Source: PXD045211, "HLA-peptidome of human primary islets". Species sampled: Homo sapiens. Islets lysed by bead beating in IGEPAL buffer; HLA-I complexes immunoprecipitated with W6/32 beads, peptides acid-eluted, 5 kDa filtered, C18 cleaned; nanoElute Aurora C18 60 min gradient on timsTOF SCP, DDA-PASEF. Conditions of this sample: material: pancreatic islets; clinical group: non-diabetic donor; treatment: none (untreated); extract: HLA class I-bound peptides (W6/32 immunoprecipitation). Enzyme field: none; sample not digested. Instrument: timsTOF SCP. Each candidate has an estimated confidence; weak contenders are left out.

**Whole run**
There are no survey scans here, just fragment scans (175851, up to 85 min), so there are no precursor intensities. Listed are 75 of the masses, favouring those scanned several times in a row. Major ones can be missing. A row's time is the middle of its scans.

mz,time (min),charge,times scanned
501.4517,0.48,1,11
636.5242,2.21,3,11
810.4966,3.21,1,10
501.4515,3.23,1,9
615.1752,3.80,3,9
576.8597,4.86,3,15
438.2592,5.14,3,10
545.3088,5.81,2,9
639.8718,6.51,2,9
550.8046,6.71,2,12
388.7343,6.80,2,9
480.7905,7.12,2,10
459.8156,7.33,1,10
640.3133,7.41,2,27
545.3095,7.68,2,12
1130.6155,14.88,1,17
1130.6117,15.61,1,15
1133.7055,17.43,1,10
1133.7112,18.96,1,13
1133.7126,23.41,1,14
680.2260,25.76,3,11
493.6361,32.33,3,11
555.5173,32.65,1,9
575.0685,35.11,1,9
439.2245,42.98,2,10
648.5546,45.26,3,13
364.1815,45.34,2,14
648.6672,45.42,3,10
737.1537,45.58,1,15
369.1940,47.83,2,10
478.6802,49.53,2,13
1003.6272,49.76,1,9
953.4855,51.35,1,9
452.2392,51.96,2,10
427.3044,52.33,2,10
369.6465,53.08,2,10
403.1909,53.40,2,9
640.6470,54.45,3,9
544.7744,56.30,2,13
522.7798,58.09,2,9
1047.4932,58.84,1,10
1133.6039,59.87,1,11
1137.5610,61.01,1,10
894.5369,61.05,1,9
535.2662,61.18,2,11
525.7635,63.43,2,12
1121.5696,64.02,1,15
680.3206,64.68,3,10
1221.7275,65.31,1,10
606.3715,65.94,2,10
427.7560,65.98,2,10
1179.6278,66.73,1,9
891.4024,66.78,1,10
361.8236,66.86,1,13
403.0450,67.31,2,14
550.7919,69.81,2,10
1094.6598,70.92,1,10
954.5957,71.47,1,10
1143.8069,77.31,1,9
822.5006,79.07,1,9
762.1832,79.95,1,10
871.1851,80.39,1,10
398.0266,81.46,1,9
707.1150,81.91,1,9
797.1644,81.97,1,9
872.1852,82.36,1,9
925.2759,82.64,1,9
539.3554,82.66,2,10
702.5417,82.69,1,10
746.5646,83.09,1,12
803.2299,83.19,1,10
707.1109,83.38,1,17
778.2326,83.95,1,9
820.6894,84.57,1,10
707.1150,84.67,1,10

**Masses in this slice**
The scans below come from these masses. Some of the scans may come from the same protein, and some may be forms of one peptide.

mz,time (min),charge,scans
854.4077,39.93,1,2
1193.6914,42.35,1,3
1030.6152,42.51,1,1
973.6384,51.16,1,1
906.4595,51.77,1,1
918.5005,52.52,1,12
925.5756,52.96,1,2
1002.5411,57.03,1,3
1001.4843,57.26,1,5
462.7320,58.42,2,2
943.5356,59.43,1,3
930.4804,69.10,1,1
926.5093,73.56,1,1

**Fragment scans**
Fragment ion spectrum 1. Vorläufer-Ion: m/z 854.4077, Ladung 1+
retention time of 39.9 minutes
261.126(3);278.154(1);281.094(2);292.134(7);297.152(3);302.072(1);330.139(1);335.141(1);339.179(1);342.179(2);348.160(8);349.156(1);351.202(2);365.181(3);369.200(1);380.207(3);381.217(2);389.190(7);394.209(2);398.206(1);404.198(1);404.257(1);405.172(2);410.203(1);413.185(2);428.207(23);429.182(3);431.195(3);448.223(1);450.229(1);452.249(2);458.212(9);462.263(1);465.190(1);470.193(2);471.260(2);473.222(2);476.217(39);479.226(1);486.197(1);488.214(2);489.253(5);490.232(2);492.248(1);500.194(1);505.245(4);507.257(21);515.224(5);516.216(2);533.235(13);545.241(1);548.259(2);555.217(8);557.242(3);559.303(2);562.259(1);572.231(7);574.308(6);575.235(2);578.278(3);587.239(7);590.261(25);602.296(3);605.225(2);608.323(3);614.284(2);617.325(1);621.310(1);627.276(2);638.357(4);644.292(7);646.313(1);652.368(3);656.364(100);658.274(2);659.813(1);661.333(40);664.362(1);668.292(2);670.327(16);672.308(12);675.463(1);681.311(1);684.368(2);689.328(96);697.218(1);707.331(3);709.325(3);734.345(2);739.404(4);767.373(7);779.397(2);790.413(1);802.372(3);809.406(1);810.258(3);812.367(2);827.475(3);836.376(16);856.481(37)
Hits:
1. SPYQGGVF | high, 99%
Source protein: Ubiquitin-conjugating enzyme E2 D2 (UBE2D2, P62837) (or a close relative)
Assigned peaks:
- y5, 507.257
- y6, 670.327
- y7, 767.373
- b3, 348.160
- b4, 476.217
- b5, 533.235
- b6, 590.261
- b7, 689.328
- y5-NH3, 490.232
- b4-H2O, 458.212
- b5-H2O, 515.224
- b5-NH3, 516.216
- b7-NH3, 672.308
- a4, 448.223
- a5, 505.245
- a6, 562.259
- a7, 661.333
- internal PY, 261.126
- internal YQ, 292.134
- internal QGGV, 342.179
- internal YQG, 349.156
- internal PYQ, 389.190
- internal PYQGGV, 602.296

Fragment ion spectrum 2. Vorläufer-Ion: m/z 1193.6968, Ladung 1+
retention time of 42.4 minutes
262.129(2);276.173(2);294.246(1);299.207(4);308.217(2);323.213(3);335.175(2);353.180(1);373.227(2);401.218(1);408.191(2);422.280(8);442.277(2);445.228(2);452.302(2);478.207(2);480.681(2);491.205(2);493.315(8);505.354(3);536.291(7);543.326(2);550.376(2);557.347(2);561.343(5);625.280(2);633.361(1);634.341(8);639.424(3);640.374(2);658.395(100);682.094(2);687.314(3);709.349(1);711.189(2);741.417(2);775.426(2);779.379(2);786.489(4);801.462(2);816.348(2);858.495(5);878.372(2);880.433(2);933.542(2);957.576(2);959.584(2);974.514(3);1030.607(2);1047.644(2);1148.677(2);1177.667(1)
Hits:
1. YPFKPPKVAF | high, 99%
Source protein: Ubiquitin-conjugating enzyme E2 D2 (UBE2D2, P62837) (or a close relative)
Assigned peaks:
- y5, 561.343
- y6, 658.395
- y7, 786.489
- y8, 933.542
- y9, 1030.607
- b3, 408.191
- b4, 536.291
- b5, 633.361
- b7, 858.495
- b8, 957.576
- internal FK, 276.173
- internal KVA, 299.207
- internal KPP, 323.213
- internal PFK, 373.227
- internal PPKV, 422.280
- internal PPKVA, 493.315

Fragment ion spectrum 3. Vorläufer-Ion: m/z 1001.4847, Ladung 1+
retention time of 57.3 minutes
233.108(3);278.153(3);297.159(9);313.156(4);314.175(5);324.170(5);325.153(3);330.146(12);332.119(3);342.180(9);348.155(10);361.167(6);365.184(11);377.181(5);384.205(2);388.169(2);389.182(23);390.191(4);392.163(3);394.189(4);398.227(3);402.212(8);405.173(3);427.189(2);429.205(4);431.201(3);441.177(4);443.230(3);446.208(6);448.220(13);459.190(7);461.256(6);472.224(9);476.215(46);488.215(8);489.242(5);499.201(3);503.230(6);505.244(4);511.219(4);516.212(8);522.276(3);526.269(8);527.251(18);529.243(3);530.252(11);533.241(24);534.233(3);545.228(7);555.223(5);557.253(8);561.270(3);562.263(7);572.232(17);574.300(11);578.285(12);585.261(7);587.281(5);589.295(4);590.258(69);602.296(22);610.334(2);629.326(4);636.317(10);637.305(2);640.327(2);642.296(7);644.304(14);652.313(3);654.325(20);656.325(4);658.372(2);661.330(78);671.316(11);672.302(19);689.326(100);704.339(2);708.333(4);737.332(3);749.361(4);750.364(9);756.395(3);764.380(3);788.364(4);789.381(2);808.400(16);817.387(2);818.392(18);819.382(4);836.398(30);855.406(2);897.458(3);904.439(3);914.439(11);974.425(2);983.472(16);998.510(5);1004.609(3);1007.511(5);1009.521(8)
Relative to scan 1, the neutral mass is about 147.08 Da heavier. Shared peaks include that scan's b3, b4, b5, b6 and b7. Moved by the same mass: that scan's y5 to 654.325 (y6 here), y6 to 817.387 (y7 here), y7 to 914.439 (y8 here).
Hits:
1. SPYQGGVFF | high, 99%
Source protein: Ubiquitin-conjugating enzyme E2 D2 (UBE2D2, P62837) (or a close relative)
Assigned peaks:
- y2, 313.156
- y5, 526.269
- y6, 654.325
- y7, 817.387
- y8, 914.439
- b3, 348.155
- b4, 476.215
- b5, 533.241
- b6, 590.258
- b7, 689.326
- b8, 836.398
- y6-NH3, 637.305
- b4-NH3, 459.190
- b5-NH3, 516.212
- b7-H2O, 671.316
- b7-NH3, 672.302
- b8-H2O, 818.392
- b8-NH3, 819.382
- a4, 448.220
- a5, 505.244
- a6, 562.263
- a7, 661.330
- a8, 808.400
- parent-H2O, 983.472
- internal QGGV, 342.180
- internal PYQ, 389.182
- internal PYQG, 446.208
- internal PYQGG, 503.230
- internal PYQGGV, 602.296
- internal PYQ isotope, 390.191

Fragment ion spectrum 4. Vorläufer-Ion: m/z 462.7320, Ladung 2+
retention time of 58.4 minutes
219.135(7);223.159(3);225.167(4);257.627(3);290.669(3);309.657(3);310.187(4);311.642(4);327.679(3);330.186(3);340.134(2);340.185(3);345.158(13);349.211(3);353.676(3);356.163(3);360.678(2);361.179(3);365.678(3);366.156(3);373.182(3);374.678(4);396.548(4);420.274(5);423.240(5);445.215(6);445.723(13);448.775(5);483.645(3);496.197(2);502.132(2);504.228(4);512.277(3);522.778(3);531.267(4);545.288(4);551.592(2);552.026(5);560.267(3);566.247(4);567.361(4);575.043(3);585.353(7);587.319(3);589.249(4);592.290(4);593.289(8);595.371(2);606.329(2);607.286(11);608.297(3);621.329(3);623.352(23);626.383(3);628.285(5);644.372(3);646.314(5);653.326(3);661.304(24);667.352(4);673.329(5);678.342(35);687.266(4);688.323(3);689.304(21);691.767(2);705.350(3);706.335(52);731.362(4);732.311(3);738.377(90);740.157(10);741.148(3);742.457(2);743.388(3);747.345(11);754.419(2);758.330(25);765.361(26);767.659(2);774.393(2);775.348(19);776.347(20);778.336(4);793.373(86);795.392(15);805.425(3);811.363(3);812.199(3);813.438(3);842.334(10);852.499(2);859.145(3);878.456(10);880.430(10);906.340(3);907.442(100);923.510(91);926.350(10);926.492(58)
Hits: no confident match

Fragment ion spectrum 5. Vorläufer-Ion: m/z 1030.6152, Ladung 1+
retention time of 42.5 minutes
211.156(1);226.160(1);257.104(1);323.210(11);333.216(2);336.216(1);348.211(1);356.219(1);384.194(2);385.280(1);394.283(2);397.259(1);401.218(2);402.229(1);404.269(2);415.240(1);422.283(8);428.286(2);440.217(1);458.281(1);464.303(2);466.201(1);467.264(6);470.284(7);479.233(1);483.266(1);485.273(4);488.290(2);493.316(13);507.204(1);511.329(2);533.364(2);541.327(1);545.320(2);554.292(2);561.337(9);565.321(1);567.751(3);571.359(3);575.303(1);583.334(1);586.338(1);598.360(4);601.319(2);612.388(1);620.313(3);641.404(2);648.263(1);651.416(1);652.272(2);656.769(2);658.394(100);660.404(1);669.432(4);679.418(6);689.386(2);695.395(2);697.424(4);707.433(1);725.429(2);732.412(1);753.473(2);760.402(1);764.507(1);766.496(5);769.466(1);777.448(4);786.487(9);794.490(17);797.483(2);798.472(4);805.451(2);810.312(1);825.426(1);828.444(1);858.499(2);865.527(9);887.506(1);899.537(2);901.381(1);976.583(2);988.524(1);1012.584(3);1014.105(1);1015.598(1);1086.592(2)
Relative to scan 2, the neutral mass is about 163.08 Da lighter. Shared peaks include scan 2's y5, y6 and y7. Moved by the same mass: scan 2's b5 to 470.284 (b4 here), b8 to 794.490 (b7 here).
Hits:
1. PFKPPKVAF | high, 99%
Source protein: Ubiquitin-conjugating enzyme E2 D2 (UBE2D2, P62837) (or a close relative)
Assigned peaks:
- y5, 561.337
- y6, 658.394
- y7, 786.487
- b4, 470.284
- b7, 794.490
- b8, 865.527
- y7-NH3, 769.466
- a7, 766.496
- parent-H2O, 1012.584
- internal KPP, 323.210
- internal PPKV, 422.283
- internal PPKVA, 493.316

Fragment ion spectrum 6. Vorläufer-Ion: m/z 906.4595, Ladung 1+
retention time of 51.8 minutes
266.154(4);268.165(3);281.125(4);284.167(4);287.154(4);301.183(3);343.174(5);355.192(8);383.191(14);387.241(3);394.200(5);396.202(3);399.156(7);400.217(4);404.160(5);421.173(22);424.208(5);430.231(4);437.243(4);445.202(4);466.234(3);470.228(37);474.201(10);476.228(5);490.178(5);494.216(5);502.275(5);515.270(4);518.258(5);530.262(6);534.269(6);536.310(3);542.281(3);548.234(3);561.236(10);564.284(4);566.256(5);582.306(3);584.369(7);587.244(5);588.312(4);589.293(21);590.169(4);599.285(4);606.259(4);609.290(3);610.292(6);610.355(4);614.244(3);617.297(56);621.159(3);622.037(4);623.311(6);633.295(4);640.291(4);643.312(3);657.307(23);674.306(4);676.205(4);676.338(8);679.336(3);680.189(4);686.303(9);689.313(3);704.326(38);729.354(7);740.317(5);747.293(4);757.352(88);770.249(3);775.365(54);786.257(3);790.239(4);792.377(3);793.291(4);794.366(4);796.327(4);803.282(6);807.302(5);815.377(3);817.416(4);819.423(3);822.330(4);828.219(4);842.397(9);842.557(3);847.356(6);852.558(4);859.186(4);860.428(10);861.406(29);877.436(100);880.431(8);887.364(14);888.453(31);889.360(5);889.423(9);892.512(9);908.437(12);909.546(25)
Hits:
1. SPVADFSAI | high, 99%
Source protein: Epidermal growth factor receptor substrate 15 (EPS15, P42566)
Assigned peaks:
- y4, 437.243
- y6, 623.311
- y8, 819.423
- b3, 284.167
- b4, 355.192
- b5, 470.228
- b6, 617.297
- b7, 704.326
- b8, 775.365
- y5-H2O, 534.269
- b6-H2O, 599.285
- b7-H2O, 686.303
- b8-H2O, 757.352
- a6, 589.293
- a7, 676.338
- parent-H2O, 888.453
- parent-NH3, 889.423
- internal PVA, 268.165
- internal PVAD, 383.191
- internal ADFS, 421.173
- internal PVADF, 530.262

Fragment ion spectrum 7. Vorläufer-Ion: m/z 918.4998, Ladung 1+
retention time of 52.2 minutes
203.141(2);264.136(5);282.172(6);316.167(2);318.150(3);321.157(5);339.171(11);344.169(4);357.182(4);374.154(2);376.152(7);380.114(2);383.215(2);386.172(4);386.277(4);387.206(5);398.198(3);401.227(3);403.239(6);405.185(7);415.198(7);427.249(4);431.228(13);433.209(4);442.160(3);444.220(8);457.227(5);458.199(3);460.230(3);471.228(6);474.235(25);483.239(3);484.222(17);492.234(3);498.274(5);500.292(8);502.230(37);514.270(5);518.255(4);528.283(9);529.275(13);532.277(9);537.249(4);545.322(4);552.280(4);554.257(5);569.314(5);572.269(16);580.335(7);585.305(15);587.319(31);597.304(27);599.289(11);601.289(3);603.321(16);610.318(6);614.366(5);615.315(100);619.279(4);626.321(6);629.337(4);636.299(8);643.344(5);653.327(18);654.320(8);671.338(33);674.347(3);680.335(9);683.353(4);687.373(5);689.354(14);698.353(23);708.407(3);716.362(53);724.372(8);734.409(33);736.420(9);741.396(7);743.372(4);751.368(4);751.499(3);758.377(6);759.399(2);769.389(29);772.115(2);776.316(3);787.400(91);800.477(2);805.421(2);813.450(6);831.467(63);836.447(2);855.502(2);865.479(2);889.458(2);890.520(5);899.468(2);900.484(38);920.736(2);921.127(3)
Hits:
1. SPPGYLTAL | high, 99%
Source protein: Ectonucleoside triphosphate diphosphohydrolase 6 (ENTPD6, O75354)
Assigned peaks:
- y2, 203.141
- y5, 580.335
- y7, 734.409
- y8, 831.467
- b4, 339.171
- b5, 502.230
- b6, 615.315
- b7, 716.362
- b8, 787.400
- y8-H2O, 813.450
- b4-H2O, 321.157
- b5-H2O, 484.222
- b6-H2O, 597.304
- b7-H2O, 698.353
- b8-H2O, 769.389
- a5, 474.235
- a6, 587.319
- a8, 759.399
- parent-H2O, 900.484
- internal PGY, 318.150
- internal PPGY, 415.198
- internal PGYL, 431.228
- internal PPGYL, 528.283
- internal PGYLT, 532.277
- internal PGYLTA, 603.321
- internal PPGYLT, 629.337

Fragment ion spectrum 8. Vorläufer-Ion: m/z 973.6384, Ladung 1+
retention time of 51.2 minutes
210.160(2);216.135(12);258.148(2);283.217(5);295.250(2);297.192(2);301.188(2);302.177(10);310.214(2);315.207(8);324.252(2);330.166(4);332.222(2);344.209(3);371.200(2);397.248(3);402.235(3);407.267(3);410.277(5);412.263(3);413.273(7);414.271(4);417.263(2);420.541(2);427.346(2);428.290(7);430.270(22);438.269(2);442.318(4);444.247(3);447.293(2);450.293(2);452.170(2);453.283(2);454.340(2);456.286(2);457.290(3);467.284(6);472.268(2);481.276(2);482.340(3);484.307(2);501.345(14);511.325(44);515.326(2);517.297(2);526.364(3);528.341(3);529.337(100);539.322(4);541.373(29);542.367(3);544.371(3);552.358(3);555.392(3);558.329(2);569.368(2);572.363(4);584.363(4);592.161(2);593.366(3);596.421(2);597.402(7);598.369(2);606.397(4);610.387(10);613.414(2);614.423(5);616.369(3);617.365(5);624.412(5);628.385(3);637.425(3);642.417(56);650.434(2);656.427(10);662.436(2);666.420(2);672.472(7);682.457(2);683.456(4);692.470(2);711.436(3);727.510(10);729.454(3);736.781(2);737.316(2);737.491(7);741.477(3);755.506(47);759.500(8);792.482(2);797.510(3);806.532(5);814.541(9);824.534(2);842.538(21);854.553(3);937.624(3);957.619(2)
Hits:
1. TISKVLLSI | high, 99%
Source protein: Ubiquitin-conjugating enzyme E2 D2 (UBE2D2, P62837) (or a close relative)
Assigned peaks:
- y3, 332.222
- y5, 544.371
- y6, 672.472
- y7, 759.500
- b3, 302.177
- b4, 430.270
- b5, 529.337
- b6, 642.417
- b7, 755.506
- b8, 842.538
- y5-H2O, 526.364
- y7-H2O, 741.477
- y8-H2O, 854.553
- b4-H2O, 412.263
- b5-H2O, 511.325
- b6-H2O, 624.412
- b7-H2O, 737.491
- b8-H2O, 824.534
- a5, 501.345
- a6, 614.423
- a7, 727.510
- a8, 814.541
- internal SK, 216.135
- internal SKV-H2O, 297.192
- internal SKV, 315.207
- internal VLLS, 413.273
- internal ISKV, 428.290
- internal KVLL, 454.340
- internal VLLS isotope, 414.271

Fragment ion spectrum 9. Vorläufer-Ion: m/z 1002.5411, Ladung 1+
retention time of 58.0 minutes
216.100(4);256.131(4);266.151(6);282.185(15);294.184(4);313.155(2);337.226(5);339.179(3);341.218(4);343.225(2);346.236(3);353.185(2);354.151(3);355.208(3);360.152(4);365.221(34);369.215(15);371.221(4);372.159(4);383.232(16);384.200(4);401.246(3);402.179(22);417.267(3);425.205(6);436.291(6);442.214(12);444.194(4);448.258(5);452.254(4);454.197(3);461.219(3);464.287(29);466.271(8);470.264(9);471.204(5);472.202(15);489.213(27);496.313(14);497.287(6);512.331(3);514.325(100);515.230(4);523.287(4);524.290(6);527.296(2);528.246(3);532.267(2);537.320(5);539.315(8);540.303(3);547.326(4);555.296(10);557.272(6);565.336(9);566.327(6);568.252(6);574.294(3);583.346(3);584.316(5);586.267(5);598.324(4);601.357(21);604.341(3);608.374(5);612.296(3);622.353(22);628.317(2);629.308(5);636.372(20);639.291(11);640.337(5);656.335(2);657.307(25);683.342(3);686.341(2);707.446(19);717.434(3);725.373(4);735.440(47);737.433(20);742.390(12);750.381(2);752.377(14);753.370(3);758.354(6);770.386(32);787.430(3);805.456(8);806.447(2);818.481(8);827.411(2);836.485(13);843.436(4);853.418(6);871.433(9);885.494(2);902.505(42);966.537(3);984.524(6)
Hits:
1. SQWSPALTI | high, 99%
Source protein: Ubiquitin-conjugating enzyme E2 D2 (UBE2D2, P62837) (or a close relative)
Assigned peaks:
- y3, 346.236
- y4, 417.267
- y5, 514.325
- y6, 601.357
- y7, 787.430
- b2, 216.100
- b3, 402.179
- b4, 489.213
- b5, 586.267
- b6, 657.307
- b7, 770.386
- b8, 871.433
- y5-H2O, 496.313
- y6-H2O, 583.346
- b4-H2O, 471.204
- b5-H2O, 568.252
- b6-H2O, 639.291
- b7-H2O, 752.377
- b7-NH3, 753.370
- b8-H2O, 853.418
- a4, 461.219
- a6, 629.308
- a7, 742.390
- a8, 843.436
- parent-H2O, 984.524
- internal SPA, 256.131
- internal PAL, 282.185
- internal SPAL, 369.215
- internal PALT, 383.232
- internal WSPA, 442.214
Probable co-eluting peptide: VPPAVTGITF (1+, m/z 1001.57): b3 294.184, b4 365.221, b5 464.287, b6 565.336, b7 622.353, b8 735.440, y8 805.456, b9 836.485, y9 902.505

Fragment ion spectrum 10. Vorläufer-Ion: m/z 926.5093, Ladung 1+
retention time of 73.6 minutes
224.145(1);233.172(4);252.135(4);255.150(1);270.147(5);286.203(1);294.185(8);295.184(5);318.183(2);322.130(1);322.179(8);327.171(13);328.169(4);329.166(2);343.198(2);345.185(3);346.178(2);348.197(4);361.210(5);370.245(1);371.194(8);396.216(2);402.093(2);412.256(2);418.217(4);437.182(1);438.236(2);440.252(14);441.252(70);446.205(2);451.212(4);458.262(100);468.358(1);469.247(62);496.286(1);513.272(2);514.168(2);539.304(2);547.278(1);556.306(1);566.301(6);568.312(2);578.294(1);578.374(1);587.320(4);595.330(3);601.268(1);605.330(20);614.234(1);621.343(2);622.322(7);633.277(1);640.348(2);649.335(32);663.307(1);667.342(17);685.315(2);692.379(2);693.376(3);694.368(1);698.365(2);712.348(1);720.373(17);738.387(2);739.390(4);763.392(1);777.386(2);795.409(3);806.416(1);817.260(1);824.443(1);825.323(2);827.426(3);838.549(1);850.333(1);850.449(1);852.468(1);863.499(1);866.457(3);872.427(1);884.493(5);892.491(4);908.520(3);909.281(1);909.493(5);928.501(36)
Hits:
1. (-17.03)-QPLFPTAGL | high, 99%
Source protein: Signal-transducing adaptor protein 2 (STAP2, Q9UGK3)
Assigned peaks:
- y4, 361.210
- y5, 458.262
- y6, 605.330
- b3, 322.179
- b4, 469.247
- b5, 566.301
- b6, 667.342
- b7, 738.387
- b8, 795.409
- y4-H2O, 343.198
- y5-H2O, 440.252
- y6-H2O, 587.320
- b6-H2O, 649.335
- b7-H2O, 720.373
- a3, 294.185
- a4, 441.252
- internal PTA-H2O, 252.135
- internal PTA, 270.147
- internal PTAG, 327.171
- internal FPT-H2O, 328.169
- internal FPT, 346.178

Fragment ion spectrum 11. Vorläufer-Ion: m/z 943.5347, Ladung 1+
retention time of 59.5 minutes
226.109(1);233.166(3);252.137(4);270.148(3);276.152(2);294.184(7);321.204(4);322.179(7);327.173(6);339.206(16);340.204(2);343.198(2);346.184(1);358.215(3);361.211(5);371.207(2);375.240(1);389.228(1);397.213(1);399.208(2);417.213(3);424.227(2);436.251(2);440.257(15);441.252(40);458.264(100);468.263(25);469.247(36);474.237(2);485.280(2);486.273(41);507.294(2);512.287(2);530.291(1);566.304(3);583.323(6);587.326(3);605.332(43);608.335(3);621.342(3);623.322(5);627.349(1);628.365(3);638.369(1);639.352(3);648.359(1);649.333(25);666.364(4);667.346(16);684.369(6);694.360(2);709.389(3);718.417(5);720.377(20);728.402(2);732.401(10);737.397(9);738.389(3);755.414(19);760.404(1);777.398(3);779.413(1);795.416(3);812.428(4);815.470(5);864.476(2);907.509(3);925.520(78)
Compared with scan 10, the neutral mass is about 17.03 Da heavier. Recurring here: scan 10's y4, y5 and y6. Shifted by that mass: scan 10's b3 to 339.206, b4 to 486.273, b5 to 583.323, b6 to 684.369, b7 to 755.414.
Hits:
1. QPLFPTAGL | high, 99%
Source protein: Signal-transducing adaptor protein 2 (STAP2, Q9UGK3)
Assigned peaks:
- y4, 361.211
- y5, 458.264
- y6, 605.332
- y7, 718.417
- y8, 815.470
- b3, 339.206
- b4, 486.273
- b5, 583.323
- b6, 684.369
- b7, 755.414
- b8, 812.428
- y4-H2O, 343.198
- y5-H2O, 440.257
- y6-H2O, 587.326
- b4-H2O, 468.263
- b4-NH3, 469.247
- b5-NH3, 566.304
- b6-H2O, 666.364
- b6-NH3, 667.346
- b7-H2O, 737.397
- b7-NH3, 738.389
- b8-NH3, 795.416
- parent-H2O, 925.520
- internal PTA-H2O, 252.137
- internal PTA, 270.148
- internal PTAG, 327.173
- internal PLF, 358.215
- internal FPTA, 417.213
- internal PLFPTA, 627.349
- b3 isotope, 340.204

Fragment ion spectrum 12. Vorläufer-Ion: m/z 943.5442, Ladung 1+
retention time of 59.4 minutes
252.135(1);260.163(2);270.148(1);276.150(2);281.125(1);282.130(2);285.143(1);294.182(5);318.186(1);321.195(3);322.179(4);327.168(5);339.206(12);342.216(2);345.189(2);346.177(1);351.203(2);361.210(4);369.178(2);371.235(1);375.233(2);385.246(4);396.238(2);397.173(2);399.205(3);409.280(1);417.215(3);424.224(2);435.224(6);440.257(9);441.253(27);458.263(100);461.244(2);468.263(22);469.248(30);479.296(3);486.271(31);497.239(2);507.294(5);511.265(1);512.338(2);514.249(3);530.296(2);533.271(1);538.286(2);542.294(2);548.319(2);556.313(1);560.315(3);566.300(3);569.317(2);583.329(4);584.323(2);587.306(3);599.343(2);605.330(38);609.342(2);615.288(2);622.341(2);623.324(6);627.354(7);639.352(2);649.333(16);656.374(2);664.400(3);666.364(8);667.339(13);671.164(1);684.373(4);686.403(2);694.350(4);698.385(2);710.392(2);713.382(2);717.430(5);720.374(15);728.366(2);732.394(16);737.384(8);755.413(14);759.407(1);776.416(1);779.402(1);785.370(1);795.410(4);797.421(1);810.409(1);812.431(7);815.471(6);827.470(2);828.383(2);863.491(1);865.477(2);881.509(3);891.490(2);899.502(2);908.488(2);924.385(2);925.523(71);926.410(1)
The same precursor as scan 11 and at about the same time. The peaks in common include that scan's b5, b6, b7, b8, y4, y5, y6 and y8.
Hits:
1. QPLFPTAGL | high, 99%
Source protein: Signal-transducing adaptor protein 2 (STAP2, Q9UGK3)
Assigned peaks:
- y3, 260.163
- y4, 361.210
- y5, 458.263
- y6, 605.330
- y8, 815.471
- b3, 339.206
- b4, 486.271
- b5, 583.329
- b6, 684.373
- b7, 755.413
- b8, 812.431
- y5-H2O, 440.257
- b4-H2O, 468.263
- b4-NH3, 469.248
- b5-NH3, 566.300
- b6-H2O, 666.364
- b6-NH3, 667.339
- b7-H2O, 737.384
- b8-NH3, 795.410
- a6, 656.374
- parent-H2O, 925.523
- internal PTA-H2O, 252.135
- internal PTA, 270.148
- internal PTAG, 327.168
- internal FPT, 346.177
- internal FPTA, 417.215
- internal PLFPT, 556.313
- internal PLFPTA, 627.354
- b5 isotope, 584.323

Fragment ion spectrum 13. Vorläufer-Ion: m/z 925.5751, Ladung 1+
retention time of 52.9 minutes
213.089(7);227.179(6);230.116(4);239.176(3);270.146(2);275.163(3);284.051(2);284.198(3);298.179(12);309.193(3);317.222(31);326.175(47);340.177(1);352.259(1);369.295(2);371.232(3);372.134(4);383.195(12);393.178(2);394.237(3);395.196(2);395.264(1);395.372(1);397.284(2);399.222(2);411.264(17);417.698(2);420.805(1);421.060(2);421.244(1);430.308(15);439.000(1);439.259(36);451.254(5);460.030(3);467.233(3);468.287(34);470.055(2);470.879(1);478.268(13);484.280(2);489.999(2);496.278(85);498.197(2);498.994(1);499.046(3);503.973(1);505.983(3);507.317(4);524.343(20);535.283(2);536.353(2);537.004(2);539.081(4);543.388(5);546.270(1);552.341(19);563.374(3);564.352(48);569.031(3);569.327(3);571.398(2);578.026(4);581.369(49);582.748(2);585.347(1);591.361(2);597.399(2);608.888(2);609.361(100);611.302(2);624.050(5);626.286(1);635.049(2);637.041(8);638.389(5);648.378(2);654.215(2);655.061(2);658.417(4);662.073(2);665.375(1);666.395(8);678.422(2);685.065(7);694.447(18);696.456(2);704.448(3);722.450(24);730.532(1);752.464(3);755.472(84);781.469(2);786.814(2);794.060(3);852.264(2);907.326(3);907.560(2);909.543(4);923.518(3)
Hits:
1. GLPDLILGK | high, 99%
Source protein: Epidermal growth factor receptor substrate 15 (EPS15, P42566)
Assigned peaks:
- y3, 317.222
- y4, 430.308
- y5, 543.388
- y6, 658.417
- y7, 755.472
- b4, 383.195
- b5, 496.278
- b6, 609.361
- b7, 722.450
- b5-H2O, 478.268
- b6-H2O, 591.361
- b7-H2O, 704.448
- a5, 468.287
- a6, 581.369
- a7, 694.447
- parent-H2O, 907.560
- internal PD, 213.089
- internal LI, 227.179
- internal ILG, 284.198
- internal LPD, 326.175
- internal LILG, 397.284
- internal LPDL, 439.259
- internal PDLIL, 552.341

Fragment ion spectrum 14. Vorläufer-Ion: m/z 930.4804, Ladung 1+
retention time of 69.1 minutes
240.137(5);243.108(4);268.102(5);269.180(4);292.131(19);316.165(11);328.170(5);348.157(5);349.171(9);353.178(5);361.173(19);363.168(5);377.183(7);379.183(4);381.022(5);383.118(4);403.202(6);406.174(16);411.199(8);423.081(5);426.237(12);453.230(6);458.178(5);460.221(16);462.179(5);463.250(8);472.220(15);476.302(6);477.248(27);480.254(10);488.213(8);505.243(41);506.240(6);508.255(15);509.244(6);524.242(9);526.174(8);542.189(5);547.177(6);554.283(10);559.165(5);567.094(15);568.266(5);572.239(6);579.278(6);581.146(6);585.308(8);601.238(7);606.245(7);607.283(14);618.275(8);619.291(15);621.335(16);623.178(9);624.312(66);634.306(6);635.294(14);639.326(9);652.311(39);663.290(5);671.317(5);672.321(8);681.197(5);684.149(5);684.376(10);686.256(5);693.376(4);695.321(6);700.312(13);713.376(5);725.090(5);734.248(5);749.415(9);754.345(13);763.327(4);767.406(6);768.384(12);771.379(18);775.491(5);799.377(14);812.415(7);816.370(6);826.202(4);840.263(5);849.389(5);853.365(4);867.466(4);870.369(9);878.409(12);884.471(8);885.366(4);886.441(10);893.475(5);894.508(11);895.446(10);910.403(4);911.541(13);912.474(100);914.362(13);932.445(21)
Hits:
1. YQGGVFFL | high, 99%
Source protein: Ubiquitin-conjugating enzyme E2 D2 (UBE2D2, P62837) (or a close relative)
Assigned peaks:
- y3, 426.237
- y7, 767.406
- b2, 292.131
- b4, 406.174
- b5, 505.243
- b6, 652.311
- b7, 799.377
- b5-NH3, 488.213
- b6-H2O, 634.306
- b6-NH3, 635.294
- a5, 477.248
- a6, 624.312
- a7, 771.379
- parent-H2O, 912.474
- internal QGG, 243.108
- b5 isotope, 506.240

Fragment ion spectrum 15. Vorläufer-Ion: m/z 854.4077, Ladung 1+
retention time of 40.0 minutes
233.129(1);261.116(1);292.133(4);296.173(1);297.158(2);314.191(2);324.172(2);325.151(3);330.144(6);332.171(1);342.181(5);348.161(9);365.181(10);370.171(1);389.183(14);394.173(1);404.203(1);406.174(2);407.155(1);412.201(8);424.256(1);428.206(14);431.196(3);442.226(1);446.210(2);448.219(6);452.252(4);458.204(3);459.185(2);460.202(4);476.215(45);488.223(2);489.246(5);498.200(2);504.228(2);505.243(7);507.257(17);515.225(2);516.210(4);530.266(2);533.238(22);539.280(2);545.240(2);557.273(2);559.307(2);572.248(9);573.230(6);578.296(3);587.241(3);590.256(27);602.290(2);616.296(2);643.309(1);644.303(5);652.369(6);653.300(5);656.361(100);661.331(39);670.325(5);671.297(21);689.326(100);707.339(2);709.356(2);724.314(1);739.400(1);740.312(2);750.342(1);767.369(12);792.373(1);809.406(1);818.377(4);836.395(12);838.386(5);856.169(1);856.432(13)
Same precursor as scan 1 and at about the same time. The peaks in common include that scan's b3, b4, b5, b6, b7, y5, y6 and y7.
Hits:
1. SPYQGGVF | high, 99%
Source protein: Ubiquitin-conjugating enzyme E2 D2 (UBE2D2, P62837) (or a close relative)
Assigned peaks:
- y5, 507.257
- y6, 670.325
- y7, 767.369
- b3, 348.161
- b4, 476.215
- b5, 533.238
- b6, 590.256
- b7, 689.326
- y6-NH3, 653.300
- y7-NH3, 750.342
- b4-H2O, 458.204
- b4-NH3, 459.185
- b5-H2O, 515.225
- b5-NH3, 516.210
- b6-H2O, 572.248
- b6-NH3, 573.230
- a4, 448.219
- a5, 505.243
- a7, 661.331
- parent-H2O, 836.395
- internal YQ, 292.133
- internal QGGV, 342.181
- internal PYQ, 389.183
- internal YQGG, 406.174
- internal PYQG, 446.210
- internal PYQGGV, 602.290

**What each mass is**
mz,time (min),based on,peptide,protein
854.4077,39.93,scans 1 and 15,SPYQGGVF,UBE2D2 (or a close relative)
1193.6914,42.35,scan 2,YPFKPPKVAF,UBE2D2 (or a close relative)
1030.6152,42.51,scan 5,PFKPPKVAF,UBE2D2 (or a close relative)
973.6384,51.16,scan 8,TISKVLLSI,UBE2D2 (or a close relative)
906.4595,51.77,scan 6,SPVADFSAI,EPS15
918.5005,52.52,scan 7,SPPGYLTAL,ENTPD6
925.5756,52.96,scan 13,GLPDLILGK,EPS15
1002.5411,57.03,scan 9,SQWSPALTI,UBE2D2 (or a close relative)
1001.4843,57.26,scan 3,SPYQGGVFF,UBE2D2 (or a close relative)
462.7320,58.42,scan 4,unlabelled,-
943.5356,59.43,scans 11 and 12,QPLFPTAGL,STAP2
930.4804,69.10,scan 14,YQGGVFFL,UBE2D2 (or a close relative)
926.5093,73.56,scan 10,(-17.03)-QPLFPTAGL,STAP2

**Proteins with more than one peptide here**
- Scans 1, 2, 3, 5, 8, 9, 14 and 15: 7 peptides of Ubiquitin-conjugating enzyme E2 D2 (UBE2D2, P62837). These scans cover residues 43-52, 60-69 and 91-106 of its 147 residues. Each could also come from a close relative.
- Scans 6 and 13: 2 peptides of Epidermal growth factor receptor substrate 15 (EPS15, P42566). These scans cover residues 47-55 and 324-332 of its 896 residues.